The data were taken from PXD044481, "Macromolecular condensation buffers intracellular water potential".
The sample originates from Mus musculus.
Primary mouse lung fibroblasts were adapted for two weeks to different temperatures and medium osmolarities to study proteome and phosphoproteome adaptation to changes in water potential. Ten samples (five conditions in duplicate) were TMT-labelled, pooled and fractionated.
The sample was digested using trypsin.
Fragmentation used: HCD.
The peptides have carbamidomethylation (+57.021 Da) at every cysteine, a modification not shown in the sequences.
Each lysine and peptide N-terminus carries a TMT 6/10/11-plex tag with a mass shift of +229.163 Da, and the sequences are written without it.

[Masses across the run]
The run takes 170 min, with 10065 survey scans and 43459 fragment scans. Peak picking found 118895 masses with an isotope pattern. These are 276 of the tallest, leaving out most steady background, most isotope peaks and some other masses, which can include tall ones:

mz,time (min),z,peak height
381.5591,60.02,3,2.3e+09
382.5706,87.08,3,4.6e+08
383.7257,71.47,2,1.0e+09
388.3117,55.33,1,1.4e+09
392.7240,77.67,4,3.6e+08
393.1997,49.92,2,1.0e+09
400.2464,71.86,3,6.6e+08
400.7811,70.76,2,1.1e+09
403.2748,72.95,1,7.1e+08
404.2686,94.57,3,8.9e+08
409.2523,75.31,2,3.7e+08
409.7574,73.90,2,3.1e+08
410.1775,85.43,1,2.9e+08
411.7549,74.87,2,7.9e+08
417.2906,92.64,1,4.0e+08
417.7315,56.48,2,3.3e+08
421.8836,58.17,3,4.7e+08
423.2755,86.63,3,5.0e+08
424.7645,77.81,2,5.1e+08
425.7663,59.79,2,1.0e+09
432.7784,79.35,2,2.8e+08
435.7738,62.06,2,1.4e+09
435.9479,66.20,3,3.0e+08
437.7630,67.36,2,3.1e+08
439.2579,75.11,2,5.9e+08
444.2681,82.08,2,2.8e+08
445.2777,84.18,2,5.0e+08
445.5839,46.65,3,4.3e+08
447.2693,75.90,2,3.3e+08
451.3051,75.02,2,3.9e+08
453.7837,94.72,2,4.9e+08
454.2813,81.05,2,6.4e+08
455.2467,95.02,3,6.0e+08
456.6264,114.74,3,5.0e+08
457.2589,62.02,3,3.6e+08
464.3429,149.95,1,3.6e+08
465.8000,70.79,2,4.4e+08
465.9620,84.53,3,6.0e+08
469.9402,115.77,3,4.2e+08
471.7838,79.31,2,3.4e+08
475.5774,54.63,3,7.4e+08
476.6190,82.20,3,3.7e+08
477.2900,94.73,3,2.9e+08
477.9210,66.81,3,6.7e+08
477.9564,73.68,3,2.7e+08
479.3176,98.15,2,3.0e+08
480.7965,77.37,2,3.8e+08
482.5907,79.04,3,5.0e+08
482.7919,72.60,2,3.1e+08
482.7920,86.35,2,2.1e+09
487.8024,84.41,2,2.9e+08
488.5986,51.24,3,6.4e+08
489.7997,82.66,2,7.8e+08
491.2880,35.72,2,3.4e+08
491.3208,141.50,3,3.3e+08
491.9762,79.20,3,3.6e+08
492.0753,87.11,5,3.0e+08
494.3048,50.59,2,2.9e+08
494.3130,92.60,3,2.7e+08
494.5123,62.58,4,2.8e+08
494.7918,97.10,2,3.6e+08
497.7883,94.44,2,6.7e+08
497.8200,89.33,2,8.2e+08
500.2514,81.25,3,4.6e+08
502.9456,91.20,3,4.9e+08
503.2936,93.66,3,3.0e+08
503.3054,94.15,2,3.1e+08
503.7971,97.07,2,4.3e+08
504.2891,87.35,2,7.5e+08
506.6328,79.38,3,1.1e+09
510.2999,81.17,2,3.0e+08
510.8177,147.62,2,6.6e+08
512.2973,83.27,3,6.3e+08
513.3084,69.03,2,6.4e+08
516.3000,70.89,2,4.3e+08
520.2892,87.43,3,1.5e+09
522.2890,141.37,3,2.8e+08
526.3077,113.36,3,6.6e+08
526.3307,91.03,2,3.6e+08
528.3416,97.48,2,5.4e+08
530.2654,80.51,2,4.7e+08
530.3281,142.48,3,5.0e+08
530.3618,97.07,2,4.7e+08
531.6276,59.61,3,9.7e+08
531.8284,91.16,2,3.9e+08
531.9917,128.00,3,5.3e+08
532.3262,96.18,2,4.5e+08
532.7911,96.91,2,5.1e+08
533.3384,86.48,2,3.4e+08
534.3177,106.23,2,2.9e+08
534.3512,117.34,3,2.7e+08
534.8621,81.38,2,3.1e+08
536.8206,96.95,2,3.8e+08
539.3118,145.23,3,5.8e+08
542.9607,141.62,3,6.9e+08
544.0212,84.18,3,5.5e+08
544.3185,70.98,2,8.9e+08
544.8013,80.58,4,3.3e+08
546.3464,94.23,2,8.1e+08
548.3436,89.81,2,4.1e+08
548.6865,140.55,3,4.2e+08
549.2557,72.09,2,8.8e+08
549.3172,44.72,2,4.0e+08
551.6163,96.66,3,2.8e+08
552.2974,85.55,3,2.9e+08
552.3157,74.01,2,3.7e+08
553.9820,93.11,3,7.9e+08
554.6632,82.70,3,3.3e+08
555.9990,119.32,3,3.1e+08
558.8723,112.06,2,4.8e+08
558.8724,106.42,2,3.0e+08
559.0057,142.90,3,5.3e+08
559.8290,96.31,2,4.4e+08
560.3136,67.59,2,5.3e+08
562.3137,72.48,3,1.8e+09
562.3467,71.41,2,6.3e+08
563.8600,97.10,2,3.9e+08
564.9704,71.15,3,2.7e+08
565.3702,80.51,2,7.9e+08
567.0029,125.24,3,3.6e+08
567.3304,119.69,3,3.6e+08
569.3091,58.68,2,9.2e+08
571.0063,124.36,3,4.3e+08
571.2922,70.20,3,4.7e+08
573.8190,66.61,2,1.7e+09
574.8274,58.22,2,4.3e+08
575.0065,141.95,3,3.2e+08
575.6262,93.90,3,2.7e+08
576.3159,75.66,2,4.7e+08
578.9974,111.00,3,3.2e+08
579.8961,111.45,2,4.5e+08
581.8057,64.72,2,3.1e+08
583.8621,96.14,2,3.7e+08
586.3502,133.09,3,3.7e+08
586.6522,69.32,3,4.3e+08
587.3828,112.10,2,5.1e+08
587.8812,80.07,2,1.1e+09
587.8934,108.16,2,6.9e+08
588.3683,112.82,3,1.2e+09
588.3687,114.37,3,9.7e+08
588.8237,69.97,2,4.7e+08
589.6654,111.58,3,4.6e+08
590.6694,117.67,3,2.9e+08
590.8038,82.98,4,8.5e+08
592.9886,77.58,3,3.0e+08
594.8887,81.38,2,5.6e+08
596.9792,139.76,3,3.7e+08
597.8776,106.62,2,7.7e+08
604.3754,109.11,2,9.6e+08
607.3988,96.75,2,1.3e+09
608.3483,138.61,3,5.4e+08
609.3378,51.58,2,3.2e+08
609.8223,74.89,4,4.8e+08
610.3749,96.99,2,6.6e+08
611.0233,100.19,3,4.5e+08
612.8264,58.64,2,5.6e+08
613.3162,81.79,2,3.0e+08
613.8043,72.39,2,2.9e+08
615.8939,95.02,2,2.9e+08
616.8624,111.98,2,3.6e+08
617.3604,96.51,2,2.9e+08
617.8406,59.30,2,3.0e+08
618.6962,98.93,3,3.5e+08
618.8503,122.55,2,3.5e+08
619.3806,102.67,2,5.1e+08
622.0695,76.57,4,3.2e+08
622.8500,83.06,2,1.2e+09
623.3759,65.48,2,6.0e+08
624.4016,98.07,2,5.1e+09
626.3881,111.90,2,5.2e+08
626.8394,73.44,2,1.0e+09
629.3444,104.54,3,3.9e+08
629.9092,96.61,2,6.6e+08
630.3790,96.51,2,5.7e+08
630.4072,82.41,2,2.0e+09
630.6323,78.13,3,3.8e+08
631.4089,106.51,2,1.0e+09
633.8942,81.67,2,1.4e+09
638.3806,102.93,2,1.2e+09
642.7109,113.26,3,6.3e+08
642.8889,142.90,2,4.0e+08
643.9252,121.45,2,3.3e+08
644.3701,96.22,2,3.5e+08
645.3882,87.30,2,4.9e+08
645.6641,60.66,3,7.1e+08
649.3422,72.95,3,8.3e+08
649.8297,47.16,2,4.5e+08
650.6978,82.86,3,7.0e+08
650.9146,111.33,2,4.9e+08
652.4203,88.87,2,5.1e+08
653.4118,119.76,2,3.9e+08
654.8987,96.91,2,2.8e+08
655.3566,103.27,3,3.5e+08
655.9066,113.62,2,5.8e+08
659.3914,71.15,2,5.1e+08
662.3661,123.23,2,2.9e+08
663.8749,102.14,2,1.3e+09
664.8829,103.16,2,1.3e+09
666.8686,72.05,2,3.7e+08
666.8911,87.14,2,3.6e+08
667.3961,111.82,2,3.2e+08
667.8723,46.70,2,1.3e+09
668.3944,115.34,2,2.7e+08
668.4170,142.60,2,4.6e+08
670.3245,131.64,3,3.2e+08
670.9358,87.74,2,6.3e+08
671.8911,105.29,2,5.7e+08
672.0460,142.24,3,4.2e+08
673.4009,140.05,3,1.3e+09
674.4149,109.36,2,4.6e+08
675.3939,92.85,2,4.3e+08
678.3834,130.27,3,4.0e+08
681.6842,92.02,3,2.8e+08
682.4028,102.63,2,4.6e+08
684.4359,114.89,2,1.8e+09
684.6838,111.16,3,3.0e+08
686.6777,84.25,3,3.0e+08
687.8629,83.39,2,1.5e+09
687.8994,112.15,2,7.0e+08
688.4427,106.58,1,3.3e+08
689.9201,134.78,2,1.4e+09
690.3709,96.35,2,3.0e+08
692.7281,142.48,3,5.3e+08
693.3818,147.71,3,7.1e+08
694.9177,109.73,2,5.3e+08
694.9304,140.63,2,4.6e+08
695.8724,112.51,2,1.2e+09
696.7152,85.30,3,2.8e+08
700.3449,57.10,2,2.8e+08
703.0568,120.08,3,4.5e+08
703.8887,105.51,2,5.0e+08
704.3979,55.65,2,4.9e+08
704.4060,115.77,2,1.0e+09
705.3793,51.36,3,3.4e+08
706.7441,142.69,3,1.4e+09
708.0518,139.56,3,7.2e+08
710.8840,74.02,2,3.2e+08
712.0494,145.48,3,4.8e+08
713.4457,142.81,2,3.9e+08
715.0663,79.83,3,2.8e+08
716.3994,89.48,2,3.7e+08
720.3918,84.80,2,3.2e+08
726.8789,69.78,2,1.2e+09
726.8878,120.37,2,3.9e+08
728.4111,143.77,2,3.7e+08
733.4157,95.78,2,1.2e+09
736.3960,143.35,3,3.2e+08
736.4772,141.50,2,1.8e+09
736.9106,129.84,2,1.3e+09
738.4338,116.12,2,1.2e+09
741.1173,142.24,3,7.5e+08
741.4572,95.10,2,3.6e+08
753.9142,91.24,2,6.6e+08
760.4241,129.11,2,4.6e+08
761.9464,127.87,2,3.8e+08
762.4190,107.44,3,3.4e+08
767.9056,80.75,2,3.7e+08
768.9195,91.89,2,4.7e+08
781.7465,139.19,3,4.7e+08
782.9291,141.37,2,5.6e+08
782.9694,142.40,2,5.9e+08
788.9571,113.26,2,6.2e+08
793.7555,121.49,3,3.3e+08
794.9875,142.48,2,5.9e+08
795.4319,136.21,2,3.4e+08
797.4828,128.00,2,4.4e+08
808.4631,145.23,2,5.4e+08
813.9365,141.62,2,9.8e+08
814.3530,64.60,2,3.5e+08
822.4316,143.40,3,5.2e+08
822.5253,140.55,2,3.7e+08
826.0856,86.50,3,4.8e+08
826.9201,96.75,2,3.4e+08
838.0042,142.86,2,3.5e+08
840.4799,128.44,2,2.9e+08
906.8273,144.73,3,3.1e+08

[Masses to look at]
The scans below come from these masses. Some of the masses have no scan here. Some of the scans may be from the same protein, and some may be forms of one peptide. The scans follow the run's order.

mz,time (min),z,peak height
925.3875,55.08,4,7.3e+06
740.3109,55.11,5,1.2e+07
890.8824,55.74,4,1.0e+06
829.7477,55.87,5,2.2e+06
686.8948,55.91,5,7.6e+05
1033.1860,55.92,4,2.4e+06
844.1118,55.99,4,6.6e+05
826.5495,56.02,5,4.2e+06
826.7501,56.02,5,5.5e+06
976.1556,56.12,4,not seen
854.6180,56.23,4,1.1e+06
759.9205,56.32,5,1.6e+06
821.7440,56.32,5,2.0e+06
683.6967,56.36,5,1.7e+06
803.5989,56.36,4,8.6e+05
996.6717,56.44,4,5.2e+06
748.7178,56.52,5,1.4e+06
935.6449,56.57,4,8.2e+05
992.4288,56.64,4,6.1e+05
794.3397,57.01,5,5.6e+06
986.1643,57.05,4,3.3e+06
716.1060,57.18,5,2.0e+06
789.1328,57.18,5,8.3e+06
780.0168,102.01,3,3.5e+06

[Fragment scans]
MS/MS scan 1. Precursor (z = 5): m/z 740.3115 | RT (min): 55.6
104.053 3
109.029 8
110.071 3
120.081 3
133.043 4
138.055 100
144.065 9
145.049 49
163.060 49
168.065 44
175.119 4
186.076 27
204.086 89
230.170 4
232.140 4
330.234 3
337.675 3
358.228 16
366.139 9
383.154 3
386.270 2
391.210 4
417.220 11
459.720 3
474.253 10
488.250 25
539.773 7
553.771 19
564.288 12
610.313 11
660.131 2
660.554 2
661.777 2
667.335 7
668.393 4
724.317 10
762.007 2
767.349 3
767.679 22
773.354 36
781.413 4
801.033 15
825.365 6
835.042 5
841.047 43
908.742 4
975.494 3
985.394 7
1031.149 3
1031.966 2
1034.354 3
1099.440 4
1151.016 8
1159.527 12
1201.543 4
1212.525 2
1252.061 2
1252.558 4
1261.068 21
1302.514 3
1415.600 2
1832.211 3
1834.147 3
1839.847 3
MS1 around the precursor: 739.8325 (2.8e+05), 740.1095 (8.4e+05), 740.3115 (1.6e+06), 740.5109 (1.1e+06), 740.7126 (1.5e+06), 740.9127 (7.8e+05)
Proposed sequence: RHEEGHMLN(+1378.48)CTCFGQGR selected as M+1
Estimated probability: 90%
Competing matches: none in contention
Protein: Fibronectin (Fn1, P11276)
Assignments:
| m/z | ion |
|---|---|
| 104.053 | Imm-M |
| 110.071 | Imm-H |
| 120.081 | Imm-F |
| 133.043 | Imm-C(cam) |
| 138.055 | HexNAc fragment |
| 144.065 | HexNAc fragment |
| 168.065 | HexNAc-2H2O |
| 175.119 | y1 |
| 186.076 | HexNAc-H2O |
| 204.086 | HexNAc |
| 230.170 | tag ion |
| 232.140 | y2 |
| 366.139 | HexHexNAc |
| 386.270 | b1 |
| 391.210 | b4++ |
| 417.220 | y4 |
| 488.250 | b6++ |
| 553.771 | b7++ |
| 564.288 | y5 |
| 610.313 | b8++ |
| 667.335 | b9++ |
| 724.317 | y6 |
| 773.354 | Y0+++ |
| 781.413 | b4 |
| 825.365 | y7 |
| 841.047 | Y1+++ |
| 908.742 | Y2+++ |
| 975.494 | b6 |
| 985.394 | y8 |
| 1099.440 | y9 |
| 1159.527 | Y0++ |
| 1212.525 | y10 |
| 1261.068 | Y1++ |

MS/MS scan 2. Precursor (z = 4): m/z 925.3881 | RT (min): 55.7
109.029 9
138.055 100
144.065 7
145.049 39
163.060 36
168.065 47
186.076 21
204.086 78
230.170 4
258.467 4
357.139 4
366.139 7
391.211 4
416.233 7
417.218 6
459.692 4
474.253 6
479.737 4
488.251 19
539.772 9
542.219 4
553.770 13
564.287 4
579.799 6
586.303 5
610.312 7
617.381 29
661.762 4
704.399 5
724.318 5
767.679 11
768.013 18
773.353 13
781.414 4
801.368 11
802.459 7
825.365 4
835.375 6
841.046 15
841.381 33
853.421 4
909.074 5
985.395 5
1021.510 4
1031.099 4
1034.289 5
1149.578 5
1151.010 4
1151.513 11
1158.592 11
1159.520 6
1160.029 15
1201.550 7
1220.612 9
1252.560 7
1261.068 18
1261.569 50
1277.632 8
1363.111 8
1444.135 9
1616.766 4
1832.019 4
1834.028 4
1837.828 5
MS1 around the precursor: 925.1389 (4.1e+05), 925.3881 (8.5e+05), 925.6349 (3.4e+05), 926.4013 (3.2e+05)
Proposed sequence: RHEEGHMLN(+1378.48)CTCFGQGR selected as M+2
Estimated probability: 90%
Competing matches: none in contention
Protein: Fibronectin (Fn1, P11276)
Assignments:
| m/z | ion |
|---|---|
| 138.055 | HexNAc fragment |
| 144.065 | HexNAc fragment |
| 168.065 | HexNAc-2H2O |
| 186.076 | HexNAc-H2O |
| 204.086 | HexNAc |
| 230.170 | tag ion |
| 366.139 | HexHexNAc |
| 391.211 | b4++ |
| 417.218 | y4 |
| 479.737 | b6-NH3++ |
| 488.251 | b6++ |
| 553.770 | b7++ |
| 564.287 | y5 |
| 610.312 | b8++ |
| 724.318 | y6 |
| 773.353 | Y0+++ |
| 781.414 | b4 |
| 825.365 | y7 |
| 841.046 | Y1+++ |
| 841.381 | Y1+++ 13C |
| 985.395 | y8 |
| 1159.520 | Y0++ |
| 1160.029 | Y0++ 13C |
| 1261.068 | Y1++ |
| 1261.569 | Y1++ 13C |

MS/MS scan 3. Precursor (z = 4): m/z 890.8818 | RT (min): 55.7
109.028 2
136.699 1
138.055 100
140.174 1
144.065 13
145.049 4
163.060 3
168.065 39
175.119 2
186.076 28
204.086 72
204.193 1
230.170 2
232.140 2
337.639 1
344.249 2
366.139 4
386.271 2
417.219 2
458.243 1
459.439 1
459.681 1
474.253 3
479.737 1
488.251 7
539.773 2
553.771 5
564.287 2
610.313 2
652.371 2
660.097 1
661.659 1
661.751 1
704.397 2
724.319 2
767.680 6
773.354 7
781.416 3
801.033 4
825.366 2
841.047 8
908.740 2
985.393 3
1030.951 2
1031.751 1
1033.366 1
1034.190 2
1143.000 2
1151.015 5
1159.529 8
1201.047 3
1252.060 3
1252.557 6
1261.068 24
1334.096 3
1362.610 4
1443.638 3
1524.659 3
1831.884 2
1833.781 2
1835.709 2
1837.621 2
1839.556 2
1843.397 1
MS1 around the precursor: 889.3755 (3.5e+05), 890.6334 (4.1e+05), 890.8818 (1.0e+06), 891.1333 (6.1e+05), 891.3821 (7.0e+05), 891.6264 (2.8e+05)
Proposed sequence: RHEEGHMLN(+1241.45)CTCFGQGR selected as M+1
Estimated probability: 90%
Competing matches: none in contention
Protein: Fibronectin (Fn1, P11276)
Assignments:
| m/z | ion |
|---|---|
| 138.055 | HexNAc fragment |
| 144.065 | HexNAc fragment |
| 168.065 | HexNAc-2H2O |
| 175.119 | y1 |
| 186.076 | HexNAc-H2O |
| 204.086 | HexNAc |
| 230.170 | tag ion |
| 232.140 | y2 |
| 366.139 | HexHexNAc |
| 386.271 | b1 |
| 417.219 | y4 |
| 479.737 | b6-NH3++ |
| 488.251 | b6++ |
| 553.771 | b7++ |
| 564.287 | y5 |
| 610.313 | b8++ |
| 652.371 | b3 |
| 724.319 | y6 |
| 773.354 | Y0+++ |
| 781.416 | b4 |
| 825.366 | y7 |
| 841.047 | Y1+++ |
| 908.740 | Y2+++ |
| 985.393 | y8 |
| 1159.529 | Y0++ |
| 1261.068 | Y1++ |
| 1334.096 | Y1+Fuc++ |
| 1362.610 | Y2++ |
| 1443.638 | Y3++ |
| 1524.659 | Y4++ |

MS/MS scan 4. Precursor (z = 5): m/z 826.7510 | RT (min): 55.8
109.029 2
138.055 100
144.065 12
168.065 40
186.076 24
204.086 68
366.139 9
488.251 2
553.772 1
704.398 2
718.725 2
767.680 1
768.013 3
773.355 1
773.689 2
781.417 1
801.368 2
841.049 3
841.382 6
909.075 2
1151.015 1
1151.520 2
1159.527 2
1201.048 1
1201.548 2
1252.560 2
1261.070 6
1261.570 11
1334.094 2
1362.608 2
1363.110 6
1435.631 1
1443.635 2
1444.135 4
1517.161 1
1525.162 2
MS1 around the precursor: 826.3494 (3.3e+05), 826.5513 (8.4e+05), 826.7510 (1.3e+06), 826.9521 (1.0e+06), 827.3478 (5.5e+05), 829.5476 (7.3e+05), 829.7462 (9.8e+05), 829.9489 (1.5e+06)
Proposed sequence: unassigned

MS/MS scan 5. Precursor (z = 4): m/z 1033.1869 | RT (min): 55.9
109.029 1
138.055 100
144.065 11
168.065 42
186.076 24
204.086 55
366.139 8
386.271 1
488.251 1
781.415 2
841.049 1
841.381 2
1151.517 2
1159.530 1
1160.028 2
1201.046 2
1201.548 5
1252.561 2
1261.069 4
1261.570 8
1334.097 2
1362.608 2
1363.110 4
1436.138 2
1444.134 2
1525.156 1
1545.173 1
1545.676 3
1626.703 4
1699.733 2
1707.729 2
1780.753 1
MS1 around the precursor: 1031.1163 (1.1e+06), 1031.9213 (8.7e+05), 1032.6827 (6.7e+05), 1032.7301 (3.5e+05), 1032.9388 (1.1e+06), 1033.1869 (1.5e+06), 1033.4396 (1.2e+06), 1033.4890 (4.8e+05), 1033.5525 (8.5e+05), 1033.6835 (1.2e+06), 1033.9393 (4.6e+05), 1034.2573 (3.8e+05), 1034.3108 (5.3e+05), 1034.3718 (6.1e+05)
Proposed sequence: no peptide assigned

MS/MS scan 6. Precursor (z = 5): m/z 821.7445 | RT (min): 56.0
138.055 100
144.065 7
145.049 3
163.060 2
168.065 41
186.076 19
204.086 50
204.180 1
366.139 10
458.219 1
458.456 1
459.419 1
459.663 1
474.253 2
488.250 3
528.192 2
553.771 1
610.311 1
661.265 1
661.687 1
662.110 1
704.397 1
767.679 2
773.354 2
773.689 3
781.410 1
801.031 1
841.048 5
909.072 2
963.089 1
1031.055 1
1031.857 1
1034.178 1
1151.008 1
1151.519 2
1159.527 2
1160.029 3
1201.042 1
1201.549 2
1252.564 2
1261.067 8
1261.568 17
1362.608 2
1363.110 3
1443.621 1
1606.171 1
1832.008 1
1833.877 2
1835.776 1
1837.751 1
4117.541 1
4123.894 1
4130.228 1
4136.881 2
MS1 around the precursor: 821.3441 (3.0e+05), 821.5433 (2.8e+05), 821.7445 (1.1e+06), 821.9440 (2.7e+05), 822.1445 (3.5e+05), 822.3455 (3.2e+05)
Proposed sequence: RHEEGHMLN(+1784.63)CTCFGQGR selected as M+2
Estimated probability: 90%
Competing matches: none in contention
Protein: Fibronectin (Fn1, P11276)
Assignments:
| m/z | ion |
|---|---|
| 138.055 | HexNAc fragment |
| 144.065 | HexNAc fragment |
| 168.065 | HexNAc-2H2O |
| 186.076 | HexNAc-H2O |
| 204.086 | HexNAc |
| 366.139 | HexHexNAc |
| 488.250 | b6++ |
| 528.192 | Hex2HexNAc |
| 553.771 | b7++ |
| 610.311 | b8++ |
| 773.354 | Y0+++ |
| 773.689 | Y0+++ 13C |
| 781.410 | b4 |
| 841.048 | Y1+++ |
| 1159.527 | Y0++ |
| 1160.029 | Y0++ 13C |
| 1261.067 | Y1++ |
| 1261.568 | Y1++ 13C |
| 1362.608 | Y2++ |
| 1363.110 | Y2++ 13C |
| 1443.621 | Y3++ |

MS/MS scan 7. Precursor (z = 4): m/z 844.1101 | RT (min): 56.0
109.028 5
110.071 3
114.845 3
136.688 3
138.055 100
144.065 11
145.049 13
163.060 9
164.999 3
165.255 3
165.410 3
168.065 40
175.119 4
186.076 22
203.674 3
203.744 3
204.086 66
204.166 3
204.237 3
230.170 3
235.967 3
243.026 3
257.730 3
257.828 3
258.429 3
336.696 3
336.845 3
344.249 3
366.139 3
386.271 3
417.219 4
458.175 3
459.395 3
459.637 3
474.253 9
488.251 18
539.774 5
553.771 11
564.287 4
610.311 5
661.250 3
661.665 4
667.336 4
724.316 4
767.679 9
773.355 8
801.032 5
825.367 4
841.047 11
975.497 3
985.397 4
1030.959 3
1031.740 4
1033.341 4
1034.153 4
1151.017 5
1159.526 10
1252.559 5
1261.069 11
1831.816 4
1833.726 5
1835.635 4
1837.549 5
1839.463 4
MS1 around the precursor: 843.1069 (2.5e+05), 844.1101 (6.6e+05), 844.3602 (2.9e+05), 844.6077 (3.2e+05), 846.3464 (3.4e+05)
Proposed sequence: RHEEGHMLN(+1054.37)CTCFGQGR selected as M+1
Estimated probability: 90%
Competing matches: none in contention
Protein: Fibronectin (Fn1, P11276)
Assignments:
| m/z | ion |
|---|---|
| 110.071 | Imm-H |
| 138.055 | HexNAc fragment |
| 144.065 | HexNAc fragment |
| 168.065 | HexNAc-2H2O |
| 175.119 | y1 |
| 186.076 | HexNAc-H2O |
| 204.086 | HexNAc |
| 230.170 | tag ion |
| 366.139 | HexHexNAc |
| 386.271 | b1 |
| 417.219 | y4 |
| 488.251 | b6++ |
| 553.771 | b7++ |
| 564.287 | y5 |
| 610.311 | b8++ |
| 667.336 | b9++ |
| 724.316 | y6 |
| 773.355 | Y0+++ |
| 825.367 | y7 |
| 841.047 | Y1+++ |
| 975.497 | b6 |
| 985.397 | y8 |
| 1159.526 | Y0++ |
| 1261.069 | Y1++ |

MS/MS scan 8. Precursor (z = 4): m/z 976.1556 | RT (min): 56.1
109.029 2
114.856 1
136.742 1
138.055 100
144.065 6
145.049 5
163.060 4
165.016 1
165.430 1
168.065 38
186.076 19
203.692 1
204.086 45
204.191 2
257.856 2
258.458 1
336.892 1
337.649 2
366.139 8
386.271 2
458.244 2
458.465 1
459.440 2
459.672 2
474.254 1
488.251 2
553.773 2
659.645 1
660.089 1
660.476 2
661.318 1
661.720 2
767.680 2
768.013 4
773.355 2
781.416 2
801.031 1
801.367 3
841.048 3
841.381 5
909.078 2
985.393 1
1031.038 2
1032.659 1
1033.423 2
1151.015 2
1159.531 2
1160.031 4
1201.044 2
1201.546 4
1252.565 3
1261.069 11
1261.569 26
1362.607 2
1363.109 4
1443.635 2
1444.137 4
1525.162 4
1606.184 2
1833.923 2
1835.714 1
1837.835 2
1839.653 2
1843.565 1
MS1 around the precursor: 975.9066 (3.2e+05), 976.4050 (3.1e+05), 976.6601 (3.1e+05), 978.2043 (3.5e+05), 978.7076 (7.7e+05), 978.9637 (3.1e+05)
Proposed sequence: RHEEGHMLN(+1581.56)CTCFGQGR selected as M+2
Estimated probability: 90%
Competing matches: none in contention
Protein: Fibronectin (Fn1, P11276)
Assignments:
| m/z | ion |
|---|---|
| 138.055 | HexNAc fragment |
| 144.065 | HexNAc fragment |
| 168.065 | HexNAc-2H2O |
| 186.076 | HexNAc-H2O |
| 204.086 | HexNAc |
| 366.139 | HexHexNAc |
| 386.271 | b1 |
| 488.251 | b6++ |
| 553.773 | b7++ |
| 773.355 | Y0+++ |
| 781.416 | b4 |
| 841.048 | Y1+++ |
| 841.381 | Y1+++ 13C |
| 985.393 | y8 |
| 1159.531 | Y0++ |
| 1160.031 | Y0++ 13C |
| 1261.069 | Y1++ |
| 1261.569 | Y1++ 13C |
| 1362.607 | Y2++ |
| 1363.109 | Y2++ 13C |
| 1443.635 | Y3++ |
| 1444.137 | Y3++ 13C |

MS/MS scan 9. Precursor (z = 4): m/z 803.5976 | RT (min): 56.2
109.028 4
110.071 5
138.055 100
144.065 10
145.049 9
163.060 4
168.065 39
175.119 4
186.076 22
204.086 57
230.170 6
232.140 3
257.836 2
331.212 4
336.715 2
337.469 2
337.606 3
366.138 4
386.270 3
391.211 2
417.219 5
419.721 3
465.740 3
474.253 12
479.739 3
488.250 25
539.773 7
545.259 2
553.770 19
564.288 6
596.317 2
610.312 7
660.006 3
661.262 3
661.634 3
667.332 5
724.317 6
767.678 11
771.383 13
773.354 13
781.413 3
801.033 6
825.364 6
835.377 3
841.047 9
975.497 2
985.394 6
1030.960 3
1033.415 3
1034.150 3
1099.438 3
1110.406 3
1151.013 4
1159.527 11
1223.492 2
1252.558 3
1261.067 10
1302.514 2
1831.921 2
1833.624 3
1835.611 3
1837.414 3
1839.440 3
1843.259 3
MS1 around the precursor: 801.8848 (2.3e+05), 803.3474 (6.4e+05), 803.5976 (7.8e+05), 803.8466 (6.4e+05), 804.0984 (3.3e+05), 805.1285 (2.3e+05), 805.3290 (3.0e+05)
Proposed sequence: RHEEGHMLN(+892.32)CTCFGQGR selected as M+1
Estimated probability: 90%
Competing matches: none in contention
Protein: Fibronectin (Fn1, P11276)
Assignments:
| m/z | ion |
|---|---|
| 110.071 | Imm-H |
| 138.055 | HexNAc fragment |
| 144.065 | HexNAc fragment |
| 168.065 | HexNAc-2H2O |
| 175.119 | y1 |
| 186.076 | HexNAc-H2O |
| 204.086 | HexNAc |
| 230.170 | tag ion |
| 232.140 | y2 |
| 366.138 | HexHexNAc |
| 386.270 | b1 |
| 391.211 | b4++ |
| 417.219 | y4 |
| 419.721 | b5++ |
| 479.739 | b6-NH3++ |
| 488.250 | b6++ |
| 545.259 | b7-NH3++ |
| 553.770 | b7++ |
| 564.288 | y5 |
| 610.312 | b8++ |
| 667.332 | b9++ |
| 724.317 | y6 |
| 773.354 | Y0+++ |
| 781.413 | b4 |
| 825.364 | y7 |
| 841.047 | Y1+++ |
| 975.497 | b6 |
| 985.394 | y8 |
| 1099.438 | y9 |
| 1159.527 | Y0++ |
| 1261.067 | Y1++ |

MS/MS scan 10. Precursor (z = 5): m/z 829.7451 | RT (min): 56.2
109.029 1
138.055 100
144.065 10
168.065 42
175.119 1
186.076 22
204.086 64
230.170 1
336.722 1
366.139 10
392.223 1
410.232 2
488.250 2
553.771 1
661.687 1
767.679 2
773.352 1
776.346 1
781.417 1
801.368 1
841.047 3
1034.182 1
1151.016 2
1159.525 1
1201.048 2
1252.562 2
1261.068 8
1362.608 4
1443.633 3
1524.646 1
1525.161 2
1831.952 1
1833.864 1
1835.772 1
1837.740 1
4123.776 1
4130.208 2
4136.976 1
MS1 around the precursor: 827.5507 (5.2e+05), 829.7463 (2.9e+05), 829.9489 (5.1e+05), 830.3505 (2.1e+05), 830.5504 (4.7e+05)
Proposed sequence: RHEEGHMLN(+1825.66)CTCFGQGR selected as M+1
Estimated probability: 90%
Competing matches: none in contention
Protein: Fibronectin (Fn1, P11276)
Assignments:
| m/z | ion |
|---|---|
| 138.055 | HexNAc fragment |
| 144.065 | HexNAc fragment |
| 168.065 | HexNAc-2H2O |
| 175.119 | y1 |
| 186.076 | HexNAc-H2O |
| 204.086 | HexNAc |
| 230.170 | tag ion |
| 366.139 | HexHexNAc |
| 488.250 | b6++ |
| 553.771 | b7++ |
| 773.352 | Y0+++ |
| 781.417 | b4 |
| 841.047 | Y1+++ |
| 1159.525 | Y0++ |
| 1261.068 | Y1++ |
| 1362.608 | Y2++ |
| 1443.633 | Y3++ |
| 1524.646 | Y4++ |

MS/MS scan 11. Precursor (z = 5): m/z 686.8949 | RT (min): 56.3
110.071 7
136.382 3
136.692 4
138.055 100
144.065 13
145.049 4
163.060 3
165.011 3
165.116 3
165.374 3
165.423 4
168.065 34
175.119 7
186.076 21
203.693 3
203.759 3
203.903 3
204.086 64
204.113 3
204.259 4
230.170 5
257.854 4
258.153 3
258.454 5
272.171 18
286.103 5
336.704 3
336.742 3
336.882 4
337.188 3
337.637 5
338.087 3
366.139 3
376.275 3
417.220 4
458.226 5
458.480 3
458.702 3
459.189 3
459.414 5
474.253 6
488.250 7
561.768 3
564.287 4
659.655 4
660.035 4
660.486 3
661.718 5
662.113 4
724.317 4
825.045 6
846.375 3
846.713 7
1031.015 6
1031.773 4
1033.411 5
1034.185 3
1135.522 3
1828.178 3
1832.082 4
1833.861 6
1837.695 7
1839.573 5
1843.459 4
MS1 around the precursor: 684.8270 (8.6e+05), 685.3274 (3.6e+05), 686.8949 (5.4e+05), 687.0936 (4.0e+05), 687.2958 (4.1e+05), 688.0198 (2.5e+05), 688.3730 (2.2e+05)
Proposed sequence: no peptide assigned

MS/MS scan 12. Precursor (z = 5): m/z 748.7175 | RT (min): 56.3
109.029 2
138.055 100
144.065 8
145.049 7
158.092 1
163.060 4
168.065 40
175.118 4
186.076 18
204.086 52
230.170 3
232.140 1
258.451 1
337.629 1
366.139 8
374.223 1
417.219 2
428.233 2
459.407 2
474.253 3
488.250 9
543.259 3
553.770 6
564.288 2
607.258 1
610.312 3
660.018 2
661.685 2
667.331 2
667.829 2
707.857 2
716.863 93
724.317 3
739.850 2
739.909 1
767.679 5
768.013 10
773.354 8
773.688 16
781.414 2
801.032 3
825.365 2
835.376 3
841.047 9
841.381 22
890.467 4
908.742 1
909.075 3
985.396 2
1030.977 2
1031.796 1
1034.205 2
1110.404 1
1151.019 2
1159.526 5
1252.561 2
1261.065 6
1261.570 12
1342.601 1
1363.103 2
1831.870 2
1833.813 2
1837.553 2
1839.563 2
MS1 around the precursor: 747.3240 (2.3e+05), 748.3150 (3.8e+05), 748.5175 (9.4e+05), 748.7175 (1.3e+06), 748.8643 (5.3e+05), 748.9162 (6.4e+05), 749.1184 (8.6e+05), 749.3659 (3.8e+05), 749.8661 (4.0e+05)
Proposed sequence: RHEEGHMLN(+1419.50)CTCFGQGR selected as M+2
Estimated probability: 90%
Competing matches: none in contention
Protein: Fibronectin (Fn1, P11276)
Assignments:
| m/z | ion |
|---|---|
| 138.055 | HexNAc fragment |
| 144.065 | HexNAc fragment |
| 158.092 | y1-NH3 |
| 168.065 | HexNAc-2H2O |
| 175.118 | y1 |
| 186.076 | HexNAc-H2O |
| 204.086 | HexNAc |
| 230.170 | tag ion |
| 232.140 | y2 |
| 366.139 | HexHexNAc |
| 417.219 | y4 |
| 488.250 | b6++ |
| 553.770 | b7++ |
| 564.288 | y5 |
| 610.312 | b8++ |
| 667.331 | b9++ |
| 667.829 | b9++ 13C |
| 724.317 | y6 |
| 773.354 | Y0+++ |
| 773.688 | Y0+++ 13C |
| 781.414 | b4 |
| 825.365 | y7 |
| 841.047 | Y1+++ |
| 841.381 | Y1+++ 13C |
| 908.742 | Y2+++ |
| 909.075 | Y2+++ 13C |
| 985.396 | y8 |
| 1159.526 | Y0++ |
| 1261.065 | Y1++ |
| 1261.570 | Y1++ 13C |

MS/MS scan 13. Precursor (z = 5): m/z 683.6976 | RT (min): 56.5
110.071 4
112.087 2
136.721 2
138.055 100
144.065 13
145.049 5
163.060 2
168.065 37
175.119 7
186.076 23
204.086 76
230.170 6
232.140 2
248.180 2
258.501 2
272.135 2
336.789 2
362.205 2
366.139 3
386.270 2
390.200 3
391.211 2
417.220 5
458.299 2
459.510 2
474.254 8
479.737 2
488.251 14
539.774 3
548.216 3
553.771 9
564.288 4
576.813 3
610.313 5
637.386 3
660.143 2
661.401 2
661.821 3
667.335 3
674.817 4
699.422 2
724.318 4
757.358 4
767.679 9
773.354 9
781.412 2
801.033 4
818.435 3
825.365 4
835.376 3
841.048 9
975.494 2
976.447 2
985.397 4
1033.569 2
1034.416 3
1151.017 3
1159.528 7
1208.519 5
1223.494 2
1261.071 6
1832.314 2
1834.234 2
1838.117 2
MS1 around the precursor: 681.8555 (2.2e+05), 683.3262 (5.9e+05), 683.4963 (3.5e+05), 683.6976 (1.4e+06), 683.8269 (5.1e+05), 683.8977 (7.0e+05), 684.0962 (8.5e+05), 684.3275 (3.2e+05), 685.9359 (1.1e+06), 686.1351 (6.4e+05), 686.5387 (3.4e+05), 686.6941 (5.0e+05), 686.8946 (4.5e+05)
Proposed sequence: RHEEGHMLN(+1095.40)CTCFGQGR selected as M+1
Estimated probability: 90%
Competing matches: none in contention
Protein: Fibronectin (Fn1, P11276)
Assignments:
| m/z | ion |
|---|---|
| 110.071 | Imm-H |
| 112.087 | Imm-R-NH3 |
| 138.055 | HexNAc fragment |
| 144.065 | HexNAc fragment |
| 168.065 | HexNAc-2H2O |
| 175.119 | y1 |
| 186.076 | HexNAc-H2O |
| 204.086 | HexNAc |
| 230.170 | tag ion |
| 232.140 | y2 |
| 366.139 | HexHexNAc |
| 386.270 | b1 |
| 391.211 | b4++ |
| 417.220 | y4 |
| 479.737 | b6-NH3++ |
| 488.251 | b6++ |
| 553.771 | b7++ |
| 564.288 | y5 |
| 610.313 | b8++ |
| 667.335 | b9++ |
| 724.318 | y6 |
| 773.354 | Y0+++ |
| 781.412 | b4 |
| 825.365 | y7 |
| 841.048 | Y1+++ |
| 975.494 | b6 |
| 985.397 | y8 |
| 1159.528 | Y0++ |
| 1261.071 | Y1++ |

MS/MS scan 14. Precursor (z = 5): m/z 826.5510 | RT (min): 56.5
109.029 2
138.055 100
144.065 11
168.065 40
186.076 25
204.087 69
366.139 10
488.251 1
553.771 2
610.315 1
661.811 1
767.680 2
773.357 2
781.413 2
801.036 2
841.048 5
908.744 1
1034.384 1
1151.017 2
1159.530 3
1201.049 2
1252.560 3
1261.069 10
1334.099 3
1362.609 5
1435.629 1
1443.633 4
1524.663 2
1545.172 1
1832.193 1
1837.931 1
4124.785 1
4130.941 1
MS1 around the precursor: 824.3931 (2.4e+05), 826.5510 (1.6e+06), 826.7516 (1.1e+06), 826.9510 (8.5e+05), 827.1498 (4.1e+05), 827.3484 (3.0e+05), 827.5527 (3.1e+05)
Proposed sequence: RHEEGHMLN(+1809.67)CTCFGQGR selected as M+1
Estimated probability: 90%
Competing matches: none in contention
Protein: Fibronectin (Fn1, P11276)
Assignments:
| m/z | ion |
|---|---|
| 138.055 | HexNAc fragment |
| 144.065 | HexNAc fragment |
| 168.065 | HexNAc-2H2O |
| 186.076 | HexNAc-H2O |
| 204.087 | HexNAc |
| 366.139 | HexHexNAc |
| 488.251 | b6++ |
| 553.771 | b7++ |
| 610.315 | b8++ |
| 773.357 | Y0+++ |
| 781.413 | b4 |
| 841.048 | Y1+++ |
| 908.744 | Y2+++ |
| 1159.530 | Y0++ |
| 1261.069 | Y1++ |
| 1334.099 | Y1+Fuc++ |
| 1362.609 | Y2++ |
| 1435.629 | Y2+Fuc++ |
| 1443.633 | Y3++ |
| 1524.663 | Y4++ |

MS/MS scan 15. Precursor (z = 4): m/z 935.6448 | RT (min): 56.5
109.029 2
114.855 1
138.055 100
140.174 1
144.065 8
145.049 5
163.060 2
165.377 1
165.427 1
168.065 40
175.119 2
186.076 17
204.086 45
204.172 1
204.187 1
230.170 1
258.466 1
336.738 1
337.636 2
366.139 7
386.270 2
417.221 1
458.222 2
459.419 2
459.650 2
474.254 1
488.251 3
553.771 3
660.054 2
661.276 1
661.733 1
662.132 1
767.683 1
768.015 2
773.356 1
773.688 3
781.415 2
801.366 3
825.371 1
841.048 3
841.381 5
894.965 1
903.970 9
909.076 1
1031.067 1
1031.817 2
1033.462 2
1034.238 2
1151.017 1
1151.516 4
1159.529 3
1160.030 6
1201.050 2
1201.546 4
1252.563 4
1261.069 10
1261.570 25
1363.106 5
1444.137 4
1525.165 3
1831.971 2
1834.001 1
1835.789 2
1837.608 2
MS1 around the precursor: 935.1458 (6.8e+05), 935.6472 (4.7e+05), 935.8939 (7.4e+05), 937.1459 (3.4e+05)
Proposed sequence: RHEEGHMLN(+1419.50)CTCFGQGR selected as M+2
Estimated probability: 90%
Competing matches: none in contention
Protein: Fibronectin (Fn1, P11276)
Assignments:
| m/z | ion |
|---|---|
| 138.055 | HexNAc fragment |
| 144.065 | HexNAc fragment |
| 168.065 | HexNAc-2H2O |
| 175.119 | y1 |
| 186.076 | HexNAc-H2O |
| 204.086 | HexNAc |
| 230.170 | tag ion |
| 366.139 | HexHexNAc |
| 386.270 | b1 |
| 417.221 | y4 |
| 488.251 | b6++ |
| 553.771 | b7++ |
| 773.356 | Y0+++ |
| 773.688 | Y0+++ 13C |
| 781.415 | b4 |
| 825.371 | y7 |
| 841.048 | Y1+++ |
| 841.381 | Y1+++ 13C |
| 1159.529 | Y0++ |
| 1160.030 | Y0++ 13C |
| 1261.069 | Y1++ |
| 1261.570 | Y1++ 13C |

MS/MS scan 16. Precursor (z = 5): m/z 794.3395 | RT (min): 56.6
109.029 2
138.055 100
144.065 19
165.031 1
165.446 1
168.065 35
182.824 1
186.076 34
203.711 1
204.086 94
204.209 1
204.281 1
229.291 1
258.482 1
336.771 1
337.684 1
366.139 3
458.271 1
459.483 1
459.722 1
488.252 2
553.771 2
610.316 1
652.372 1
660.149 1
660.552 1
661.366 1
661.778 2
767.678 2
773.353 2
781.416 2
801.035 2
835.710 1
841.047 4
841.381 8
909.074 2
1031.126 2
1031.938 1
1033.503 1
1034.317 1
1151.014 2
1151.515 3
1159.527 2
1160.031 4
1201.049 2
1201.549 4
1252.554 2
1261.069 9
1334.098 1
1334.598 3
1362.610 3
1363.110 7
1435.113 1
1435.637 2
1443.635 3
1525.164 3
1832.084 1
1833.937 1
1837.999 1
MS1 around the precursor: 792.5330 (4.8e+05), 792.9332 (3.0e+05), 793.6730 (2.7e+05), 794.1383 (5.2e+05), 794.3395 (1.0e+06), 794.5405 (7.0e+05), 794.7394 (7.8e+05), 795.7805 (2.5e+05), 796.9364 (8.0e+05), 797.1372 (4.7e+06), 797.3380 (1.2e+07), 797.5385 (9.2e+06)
Proposed sequence: RHEEGHMLN(+1647.61)CTCFGQGR selected as M+2
Estimated probability: 90%
Competing matches: none in contention
Protein: Fibronectin (Fn1, P11276)
Assignments:
| m/z | ion |
|---|---|
| 138.055 | HexNAc fragment |
| 144.065 | HexNAc fragment |
| 168.065 | HexNAc-2H2O |
| 186.076 | HexNAc-H2O |
| 204.086 | HexNAc |
| 366.139 | HexHexNAc |
| 488.252 | b6++ |
| 553.771 | b7++ |
| 610.316 | b8++ |
| 652.372 | b3 |
| 773.353 | Y0+++ |
| 781.416 | b4 |
| 841.047 | Y1+++ |
| 841.381 | Y1+++ 13C |
| 1159.527 | Y0++ |
| 1160.031 | Y0++ 13C |
| 1261.069 | Y1++ |
| 1334.098 | Y1+Fuc++ |
| 1334.598 | Y1+Fuc++ 13C |
| 1362.610 | Y2++ |
| 1363.110 | Y2++ 13C |
| 1435.637 | Y2+Fuc++ |
| 1443.635 | Y3++ |

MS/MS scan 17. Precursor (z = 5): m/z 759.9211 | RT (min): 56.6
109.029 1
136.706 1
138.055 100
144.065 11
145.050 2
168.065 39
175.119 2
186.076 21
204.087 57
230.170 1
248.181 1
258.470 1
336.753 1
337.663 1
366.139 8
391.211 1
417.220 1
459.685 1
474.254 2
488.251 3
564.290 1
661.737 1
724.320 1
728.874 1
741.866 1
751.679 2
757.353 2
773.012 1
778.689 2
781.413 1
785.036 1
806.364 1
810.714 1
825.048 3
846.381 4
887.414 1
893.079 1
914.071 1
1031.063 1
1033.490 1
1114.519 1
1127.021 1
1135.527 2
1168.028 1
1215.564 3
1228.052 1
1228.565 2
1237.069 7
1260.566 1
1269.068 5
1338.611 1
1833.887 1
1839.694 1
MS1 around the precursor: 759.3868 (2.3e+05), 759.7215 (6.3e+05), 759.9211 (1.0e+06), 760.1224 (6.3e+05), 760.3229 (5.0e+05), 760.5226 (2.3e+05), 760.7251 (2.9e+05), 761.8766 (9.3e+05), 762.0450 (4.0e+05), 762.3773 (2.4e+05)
Proposed sequence: RHEEGHM(+15.99)LN(+1460.53)CTCFGQGR selected as M+1
Estimated probability: 90%
Competing matches: none in contention
Protein: Fibronectin (Fn1, P11276)
Assignments:
| m/z | ion |
|---|---|
| 138.055 | HexNAc fragment |
| 144.065 | HexNAc fragment |
| 168.065 | HexNAc-2H2O |
| 175.119 | y1 |
| 186.076 | HexNAc-H2O |
| 204.087 | HexNAc |
| 230.170 | tag ion |
| 366.139 | HexHexNAc |
| 391.211 | b4++ |
| 417.220 | y4 |
| 488.251 | b6++ |
| 564.290 | y5 |
| 724.320 | y6 |
| 778.689 | Y0+++ |
| 781.413 | b4 |
| 846.381 | Y1+++ |
| 914.071 | Y2+++ |
| 1269.068 | Y1++ |

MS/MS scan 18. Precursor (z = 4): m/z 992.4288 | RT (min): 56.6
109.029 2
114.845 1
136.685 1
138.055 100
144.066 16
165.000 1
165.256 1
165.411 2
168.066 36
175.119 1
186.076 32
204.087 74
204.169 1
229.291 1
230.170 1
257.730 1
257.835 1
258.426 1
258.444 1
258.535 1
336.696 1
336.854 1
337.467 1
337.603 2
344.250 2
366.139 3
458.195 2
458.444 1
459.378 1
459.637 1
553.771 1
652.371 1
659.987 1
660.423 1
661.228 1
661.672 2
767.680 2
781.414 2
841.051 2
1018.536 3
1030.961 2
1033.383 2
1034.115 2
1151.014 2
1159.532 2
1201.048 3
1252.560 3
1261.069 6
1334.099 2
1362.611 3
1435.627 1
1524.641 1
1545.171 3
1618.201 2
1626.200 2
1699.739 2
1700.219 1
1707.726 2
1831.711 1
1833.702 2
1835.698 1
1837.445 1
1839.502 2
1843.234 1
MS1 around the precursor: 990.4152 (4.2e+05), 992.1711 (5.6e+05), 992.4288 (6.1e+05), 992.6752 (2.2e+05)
Proposed sequence: RHEEGHMLN(+1647.61)CTCFGQGR selected as M+1
Estimated probability: 90%
Competing matches: none in contention
Protein: Fibronectin (Fn1, P11276)
Assignments:
| m/z | ion |
|---|---|
| 138.055 | HexNAc fragment |
| 144.066 | HexNAc fragment |
| 168.066 | HexNAc-2H2O |
| 175.119 | y1 |
| 186.076 | HexNAc-H2O |
| 204.087 | HexNAc |
| 230.170 | tag ion |
| 366.139 | HexHexNAc |
| 553.771 | b7++ |
| 652.371 | b3 |
| 781.414 | b4 |
| 841.051 | Y1+++ |
| 1159.532 | Y0++ |
| 1261.069 | Y1++ |
| 1334.099 | Y1+Fuc++ |
| 1362.611 | Y2++ |
| 1435.627 | Y2+Fuc++ |
| 1524.641 | Y4++ |

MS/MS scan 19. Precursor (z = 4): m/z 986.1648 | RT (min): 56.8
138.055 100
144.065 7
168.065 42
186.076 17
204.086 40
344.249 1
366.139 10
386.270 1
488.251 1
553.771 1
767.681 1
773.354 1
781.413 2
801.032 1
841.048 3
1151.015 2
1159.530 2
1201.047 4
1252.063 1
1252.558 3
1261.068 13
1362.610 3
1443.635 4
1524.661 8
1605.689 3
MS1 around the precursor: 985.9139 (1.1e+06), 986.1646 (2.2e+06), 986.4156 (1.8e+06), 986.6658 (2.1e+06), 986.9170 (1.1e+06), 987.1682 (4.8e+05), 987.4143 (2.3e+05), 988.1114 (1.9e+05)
Proposed sequence: RHEEGHMLN(+1622.58)CTCFGQGR selected as M+1
Estimated probability: 90%
Competing matches: none in contention
Protein: Fibronectin (Fn1, P11276)
Assignments:
| m/z | ion |
|---|---|
| 138.055 | HexNAc fragment |
| 144.065 | HexNAc fragment |
| 168.065 | HexNAc-2H2O |
| 186.076 | HexNAc-H2O |
| 204.086 | HexNAc |
| 366.139 | HexHexNAc |
| 386.270 | b1 |
| 488.251 | b6++ |
| 553.771 | b7++ |
| 773.354 | Y0+++ |
| 781.413 | b4 |
| 841.048 | Y1+++ |
| 1159.530 | Y0++ |
| 1261.068 | Y1++ |
| 1362.610 | Y2++ |
| 1443.635 | Y3++ |
| 1524.661 | Y4++ |
| 1605.689 | Y5++ |

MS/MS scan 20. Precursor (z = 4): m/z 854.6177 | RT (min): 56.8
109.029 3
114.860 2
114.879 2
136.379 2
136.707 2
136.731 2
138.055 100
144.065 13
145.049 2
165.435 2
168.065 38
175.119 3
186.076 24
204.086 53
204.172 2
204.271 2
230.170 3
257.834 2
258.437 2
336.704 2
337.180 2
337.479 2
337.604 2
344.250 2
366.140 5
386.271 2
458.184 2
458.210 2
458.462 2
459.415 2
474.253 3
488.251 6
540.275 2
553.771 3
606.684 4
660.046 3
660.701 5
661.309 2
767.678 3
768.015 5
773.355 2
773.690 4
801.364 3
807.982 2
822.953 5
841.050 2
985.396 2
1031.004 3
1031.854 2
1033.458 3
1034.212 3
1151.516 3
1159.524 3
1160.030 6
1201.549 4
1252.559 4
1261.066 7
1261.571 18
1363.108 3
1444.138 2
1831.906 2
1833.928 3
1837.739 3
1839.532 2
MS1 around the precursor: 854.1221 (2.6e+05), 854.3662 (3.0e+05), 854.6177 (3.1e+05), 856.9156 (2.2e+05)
Proposed sequence: RHEEGHMLN(+1095.40)CTCFGQGR selected as M+2
Estimated probability: 90%
Competing matches: none in contention
Protein: Fibronectin (Fn1, P11276)
Assignments:
| m/z | ion |
|---|---|
| 138.055 | HexNAc fragment |
| 144.065 | HexNAc fragment |
| 168.065 | HexNAc-2H2O |
| 175.119 | y1 |
| 186.076 | HexNAc-H2O |
| 204.086 | HexNAc |
| 230.170 | tag ion |
| 366.140 | HexHexNAc |
| 386.271 | b1 |
| 488.251 | b6++ |
| 553.771 | b7++ |
| 773.355 | Y0+++ |
| 773.690 | Y0+++ 13C |
| 841.050 | Y1+++ |
| 985.396 | y8 |
| 1159.524 | Y0++ |
| 1160.030 | Y0++ 13C |
| 1261.066 | Y1++ |
| 1261.571 | Y1++ 13C |

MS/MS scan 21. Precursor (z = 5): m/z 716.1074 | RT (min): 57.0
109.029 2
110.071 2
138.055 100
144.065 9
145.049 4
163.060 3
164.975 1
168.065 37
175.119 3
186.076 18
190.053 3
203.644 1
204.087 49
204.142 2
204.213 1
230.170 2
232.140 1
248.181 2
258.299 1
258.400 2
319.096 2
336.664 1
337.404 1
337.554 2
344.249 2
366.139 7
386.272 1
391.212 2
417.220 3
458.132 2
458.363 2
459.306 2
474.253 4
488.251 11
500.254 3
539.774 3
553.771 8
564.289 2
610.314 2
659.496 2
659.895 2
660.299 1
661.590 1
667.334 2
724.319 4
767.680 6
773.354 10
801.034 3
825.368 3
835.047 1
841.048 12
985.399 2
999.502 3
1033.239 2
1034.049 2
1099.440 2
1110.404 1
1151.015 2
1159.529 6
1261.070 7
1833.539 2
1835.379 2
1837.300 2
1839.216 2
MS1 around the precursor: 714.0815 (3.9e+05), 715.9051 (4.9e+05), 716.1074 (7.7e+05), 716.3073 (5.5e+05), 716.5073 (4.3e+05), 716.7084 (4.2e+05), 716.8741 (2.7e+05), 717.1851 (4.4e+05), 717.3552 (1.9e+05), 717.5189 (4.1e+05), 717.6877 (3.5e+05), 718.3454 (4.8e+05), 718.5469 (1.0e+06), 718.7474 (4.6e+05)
Proposed sequence: RHEEGHMLN(+1257.45)CTCFGQGR selected as M+1
Estimated probability: 90%
Competing matches: none in contention
Protein: Fibronectin (Fn1, P11276)
Assignments:
| m/z | ion |
|---|---|
| 110.071 | Imm-H |
| 138.055 | HexNAc fragment |
| 144.065 | HexNAc fragment |
| 168.065 | HexNAc-2H2O |
| 175.119 | y1 |
| 186.076 | HexNAc-H2O |
| 204.087 | HexNAc |
| 230.170 | tag ion |
| 232.140 | y2 |
| 366.139 | HexHexNAc |
| 386.272 | b1 |
| 391.212 | b4++ |
| 417.220 | y4 |
| 488.251 | b6++ |
| 553.771 | b7++ |
| 564.289 | y5 |
| 610.314 | b8++ |
| 667.334 | b9++ |
| 724.319 | y6 |
| 773.354 | Y0+++ |
| 825.368 | y7 |
| 841.048 | Y1+++ |
| 985.399 | y8 |
| 1099.440 | y9 |
| 1159.529 | Y0++ |
| 1261.070 | Y1++ |

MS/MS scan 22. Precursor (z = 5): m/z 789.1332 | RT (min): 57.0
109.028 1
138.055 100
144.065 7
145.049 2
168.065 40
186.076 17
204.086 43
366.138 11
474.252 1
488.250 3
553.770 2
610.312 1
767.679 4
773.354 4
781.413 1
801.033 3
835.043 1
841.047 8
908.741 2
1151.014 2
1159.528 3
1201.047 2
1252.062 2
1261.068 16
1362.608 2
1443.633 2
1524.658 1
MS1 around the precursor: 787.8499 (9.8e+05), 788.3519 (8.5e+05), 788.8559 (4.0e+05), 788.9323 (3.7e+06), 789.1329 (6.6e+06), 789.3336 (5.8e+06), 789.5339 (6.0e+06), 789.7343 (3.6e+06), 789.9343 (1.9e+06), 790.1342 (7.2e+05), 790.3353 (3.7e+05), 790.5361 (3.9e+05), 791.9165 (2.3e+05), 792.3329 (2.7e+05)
Proposed sequence: RHEEGHMLN(+1622.58)CTCFGQGR selected as M+1
Estimated probability: 90%
Competing matches: none in contention
Protein: Fibronectin (Fn1, P11276)
Assignments:
| m/z | ion |
|---|---|
| 138.055 | HexNAc fragment |
| 144.065 | HexNAc fragment |
| 168.065 | HexNAc-2H2O |
| 186.076 | HexNAc-H2O |
| 204.086 | HexNAc |
| 366.138 | HexHexNAc |
| 488.250 | b6++ |
| 553.770 | b7++ |
| 610.312 | b8++ |
| 773.354 | Y0+++ |
| 781.413 | b4 |
| 841.047 | Y1+++ |
| 908.741 | Y2+++ |
| 1159.528 | Y0++ |
| 1261.068 | Y1++ |
| 1362.608 | Y2++ |
| 1443.633 | Y3++ |
| 1524.658 | Y4++ |

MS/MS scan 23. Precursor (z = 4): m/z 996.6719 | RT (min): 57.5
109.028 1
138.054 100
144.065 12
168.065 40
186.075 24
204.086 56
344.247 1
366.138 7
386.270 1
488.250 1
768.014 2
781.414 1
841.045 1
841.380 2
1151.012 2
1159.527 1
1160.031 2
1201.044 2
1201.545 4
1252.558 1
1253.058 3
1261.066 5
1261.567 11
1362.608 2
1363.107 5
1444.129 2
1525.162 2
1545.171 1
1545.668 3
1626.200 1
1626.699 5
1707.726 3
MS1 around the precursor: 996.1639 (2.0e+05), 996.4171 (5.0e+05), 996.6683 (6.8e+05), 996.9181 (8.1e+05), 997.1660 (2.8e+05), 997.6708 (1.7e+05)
Proposed sequence: no confident match

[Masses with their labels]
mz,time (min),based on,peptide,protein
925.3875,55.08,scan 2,RHEEGHMLN(+1378.48)CTCFGQGR selected as M+2,Fn1
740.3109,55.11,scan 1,RHEEGHMLN(+1378.48)CTCFGQGR selected as M+1,Fn1
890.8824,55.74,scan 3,RHEEGHMLN(+1241.45)CTCFGQGR selected as M+1,Fn1
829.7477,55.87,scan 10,RHEEGHMLN(+1825.66)CTCFGQGR selected as M+1,Fn1
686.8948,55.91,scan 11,unknown,-
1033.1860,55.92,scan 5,unknown,-
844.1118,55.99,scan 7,RHEEGHMLN(+1054.37)CTCFGQGR selected as M+1,Fn1
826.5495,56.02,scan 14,RHEEGHMLN(+1809.67)CTCFGQGR selected as M+1,Fn1
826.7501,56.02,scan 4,unknown,-
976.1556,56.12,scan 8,RHEEGHMLN(+1581.56)CTCFGQGR selected as M+2,Fn1
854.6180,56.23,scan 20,RHEEGHMLN(+1095.40)CTCFGQGR selected as M+2,Fn1
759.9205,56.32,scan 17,RHEEGHM(+15.99)LN(+1460.53)CTCFGQGR selected as M+1,Fn1
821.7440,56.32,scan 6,RHEEGHMLN(+1784.63)CTCFGQGR selected as M+2,Fn1
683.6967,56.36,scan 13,RHEEGHMLN(+1095.40)CTCFGQGR selected as M+1,Fn1
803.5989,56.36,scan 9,RHEEGHMLN(+892.32)CTCFGQGR selected as M+1,Fn1
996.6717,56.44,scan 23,unknown,-
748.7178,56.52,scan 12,RHEEGHMLN(+1419.50)CTCFGQGR selected as M+2,Fn1
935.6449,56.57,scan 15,RHEEGHMLN(+1419.50)CTCFGQGR selected as M+2,Fn1
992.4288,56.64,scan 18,RHEEGHMLN(+1647.61)CTCFGQGR selected as M+1,Fn1
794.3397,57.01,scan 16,RHEEGHMLN(+1647.61)CTCFGQGR selected as M+2,Fn1
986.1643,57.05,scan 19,RHEEGHMLN(+1622.58)CTCFGQGR selected as M+1,Fn1
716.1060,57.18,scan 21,RHEEGHMLN(+1257.45)CTCFGQGR selected as M+1,Fn1
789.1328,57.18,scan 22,RHEEGHMLN(+1622.58)CTCFGQGR selected as M+1,Fn1
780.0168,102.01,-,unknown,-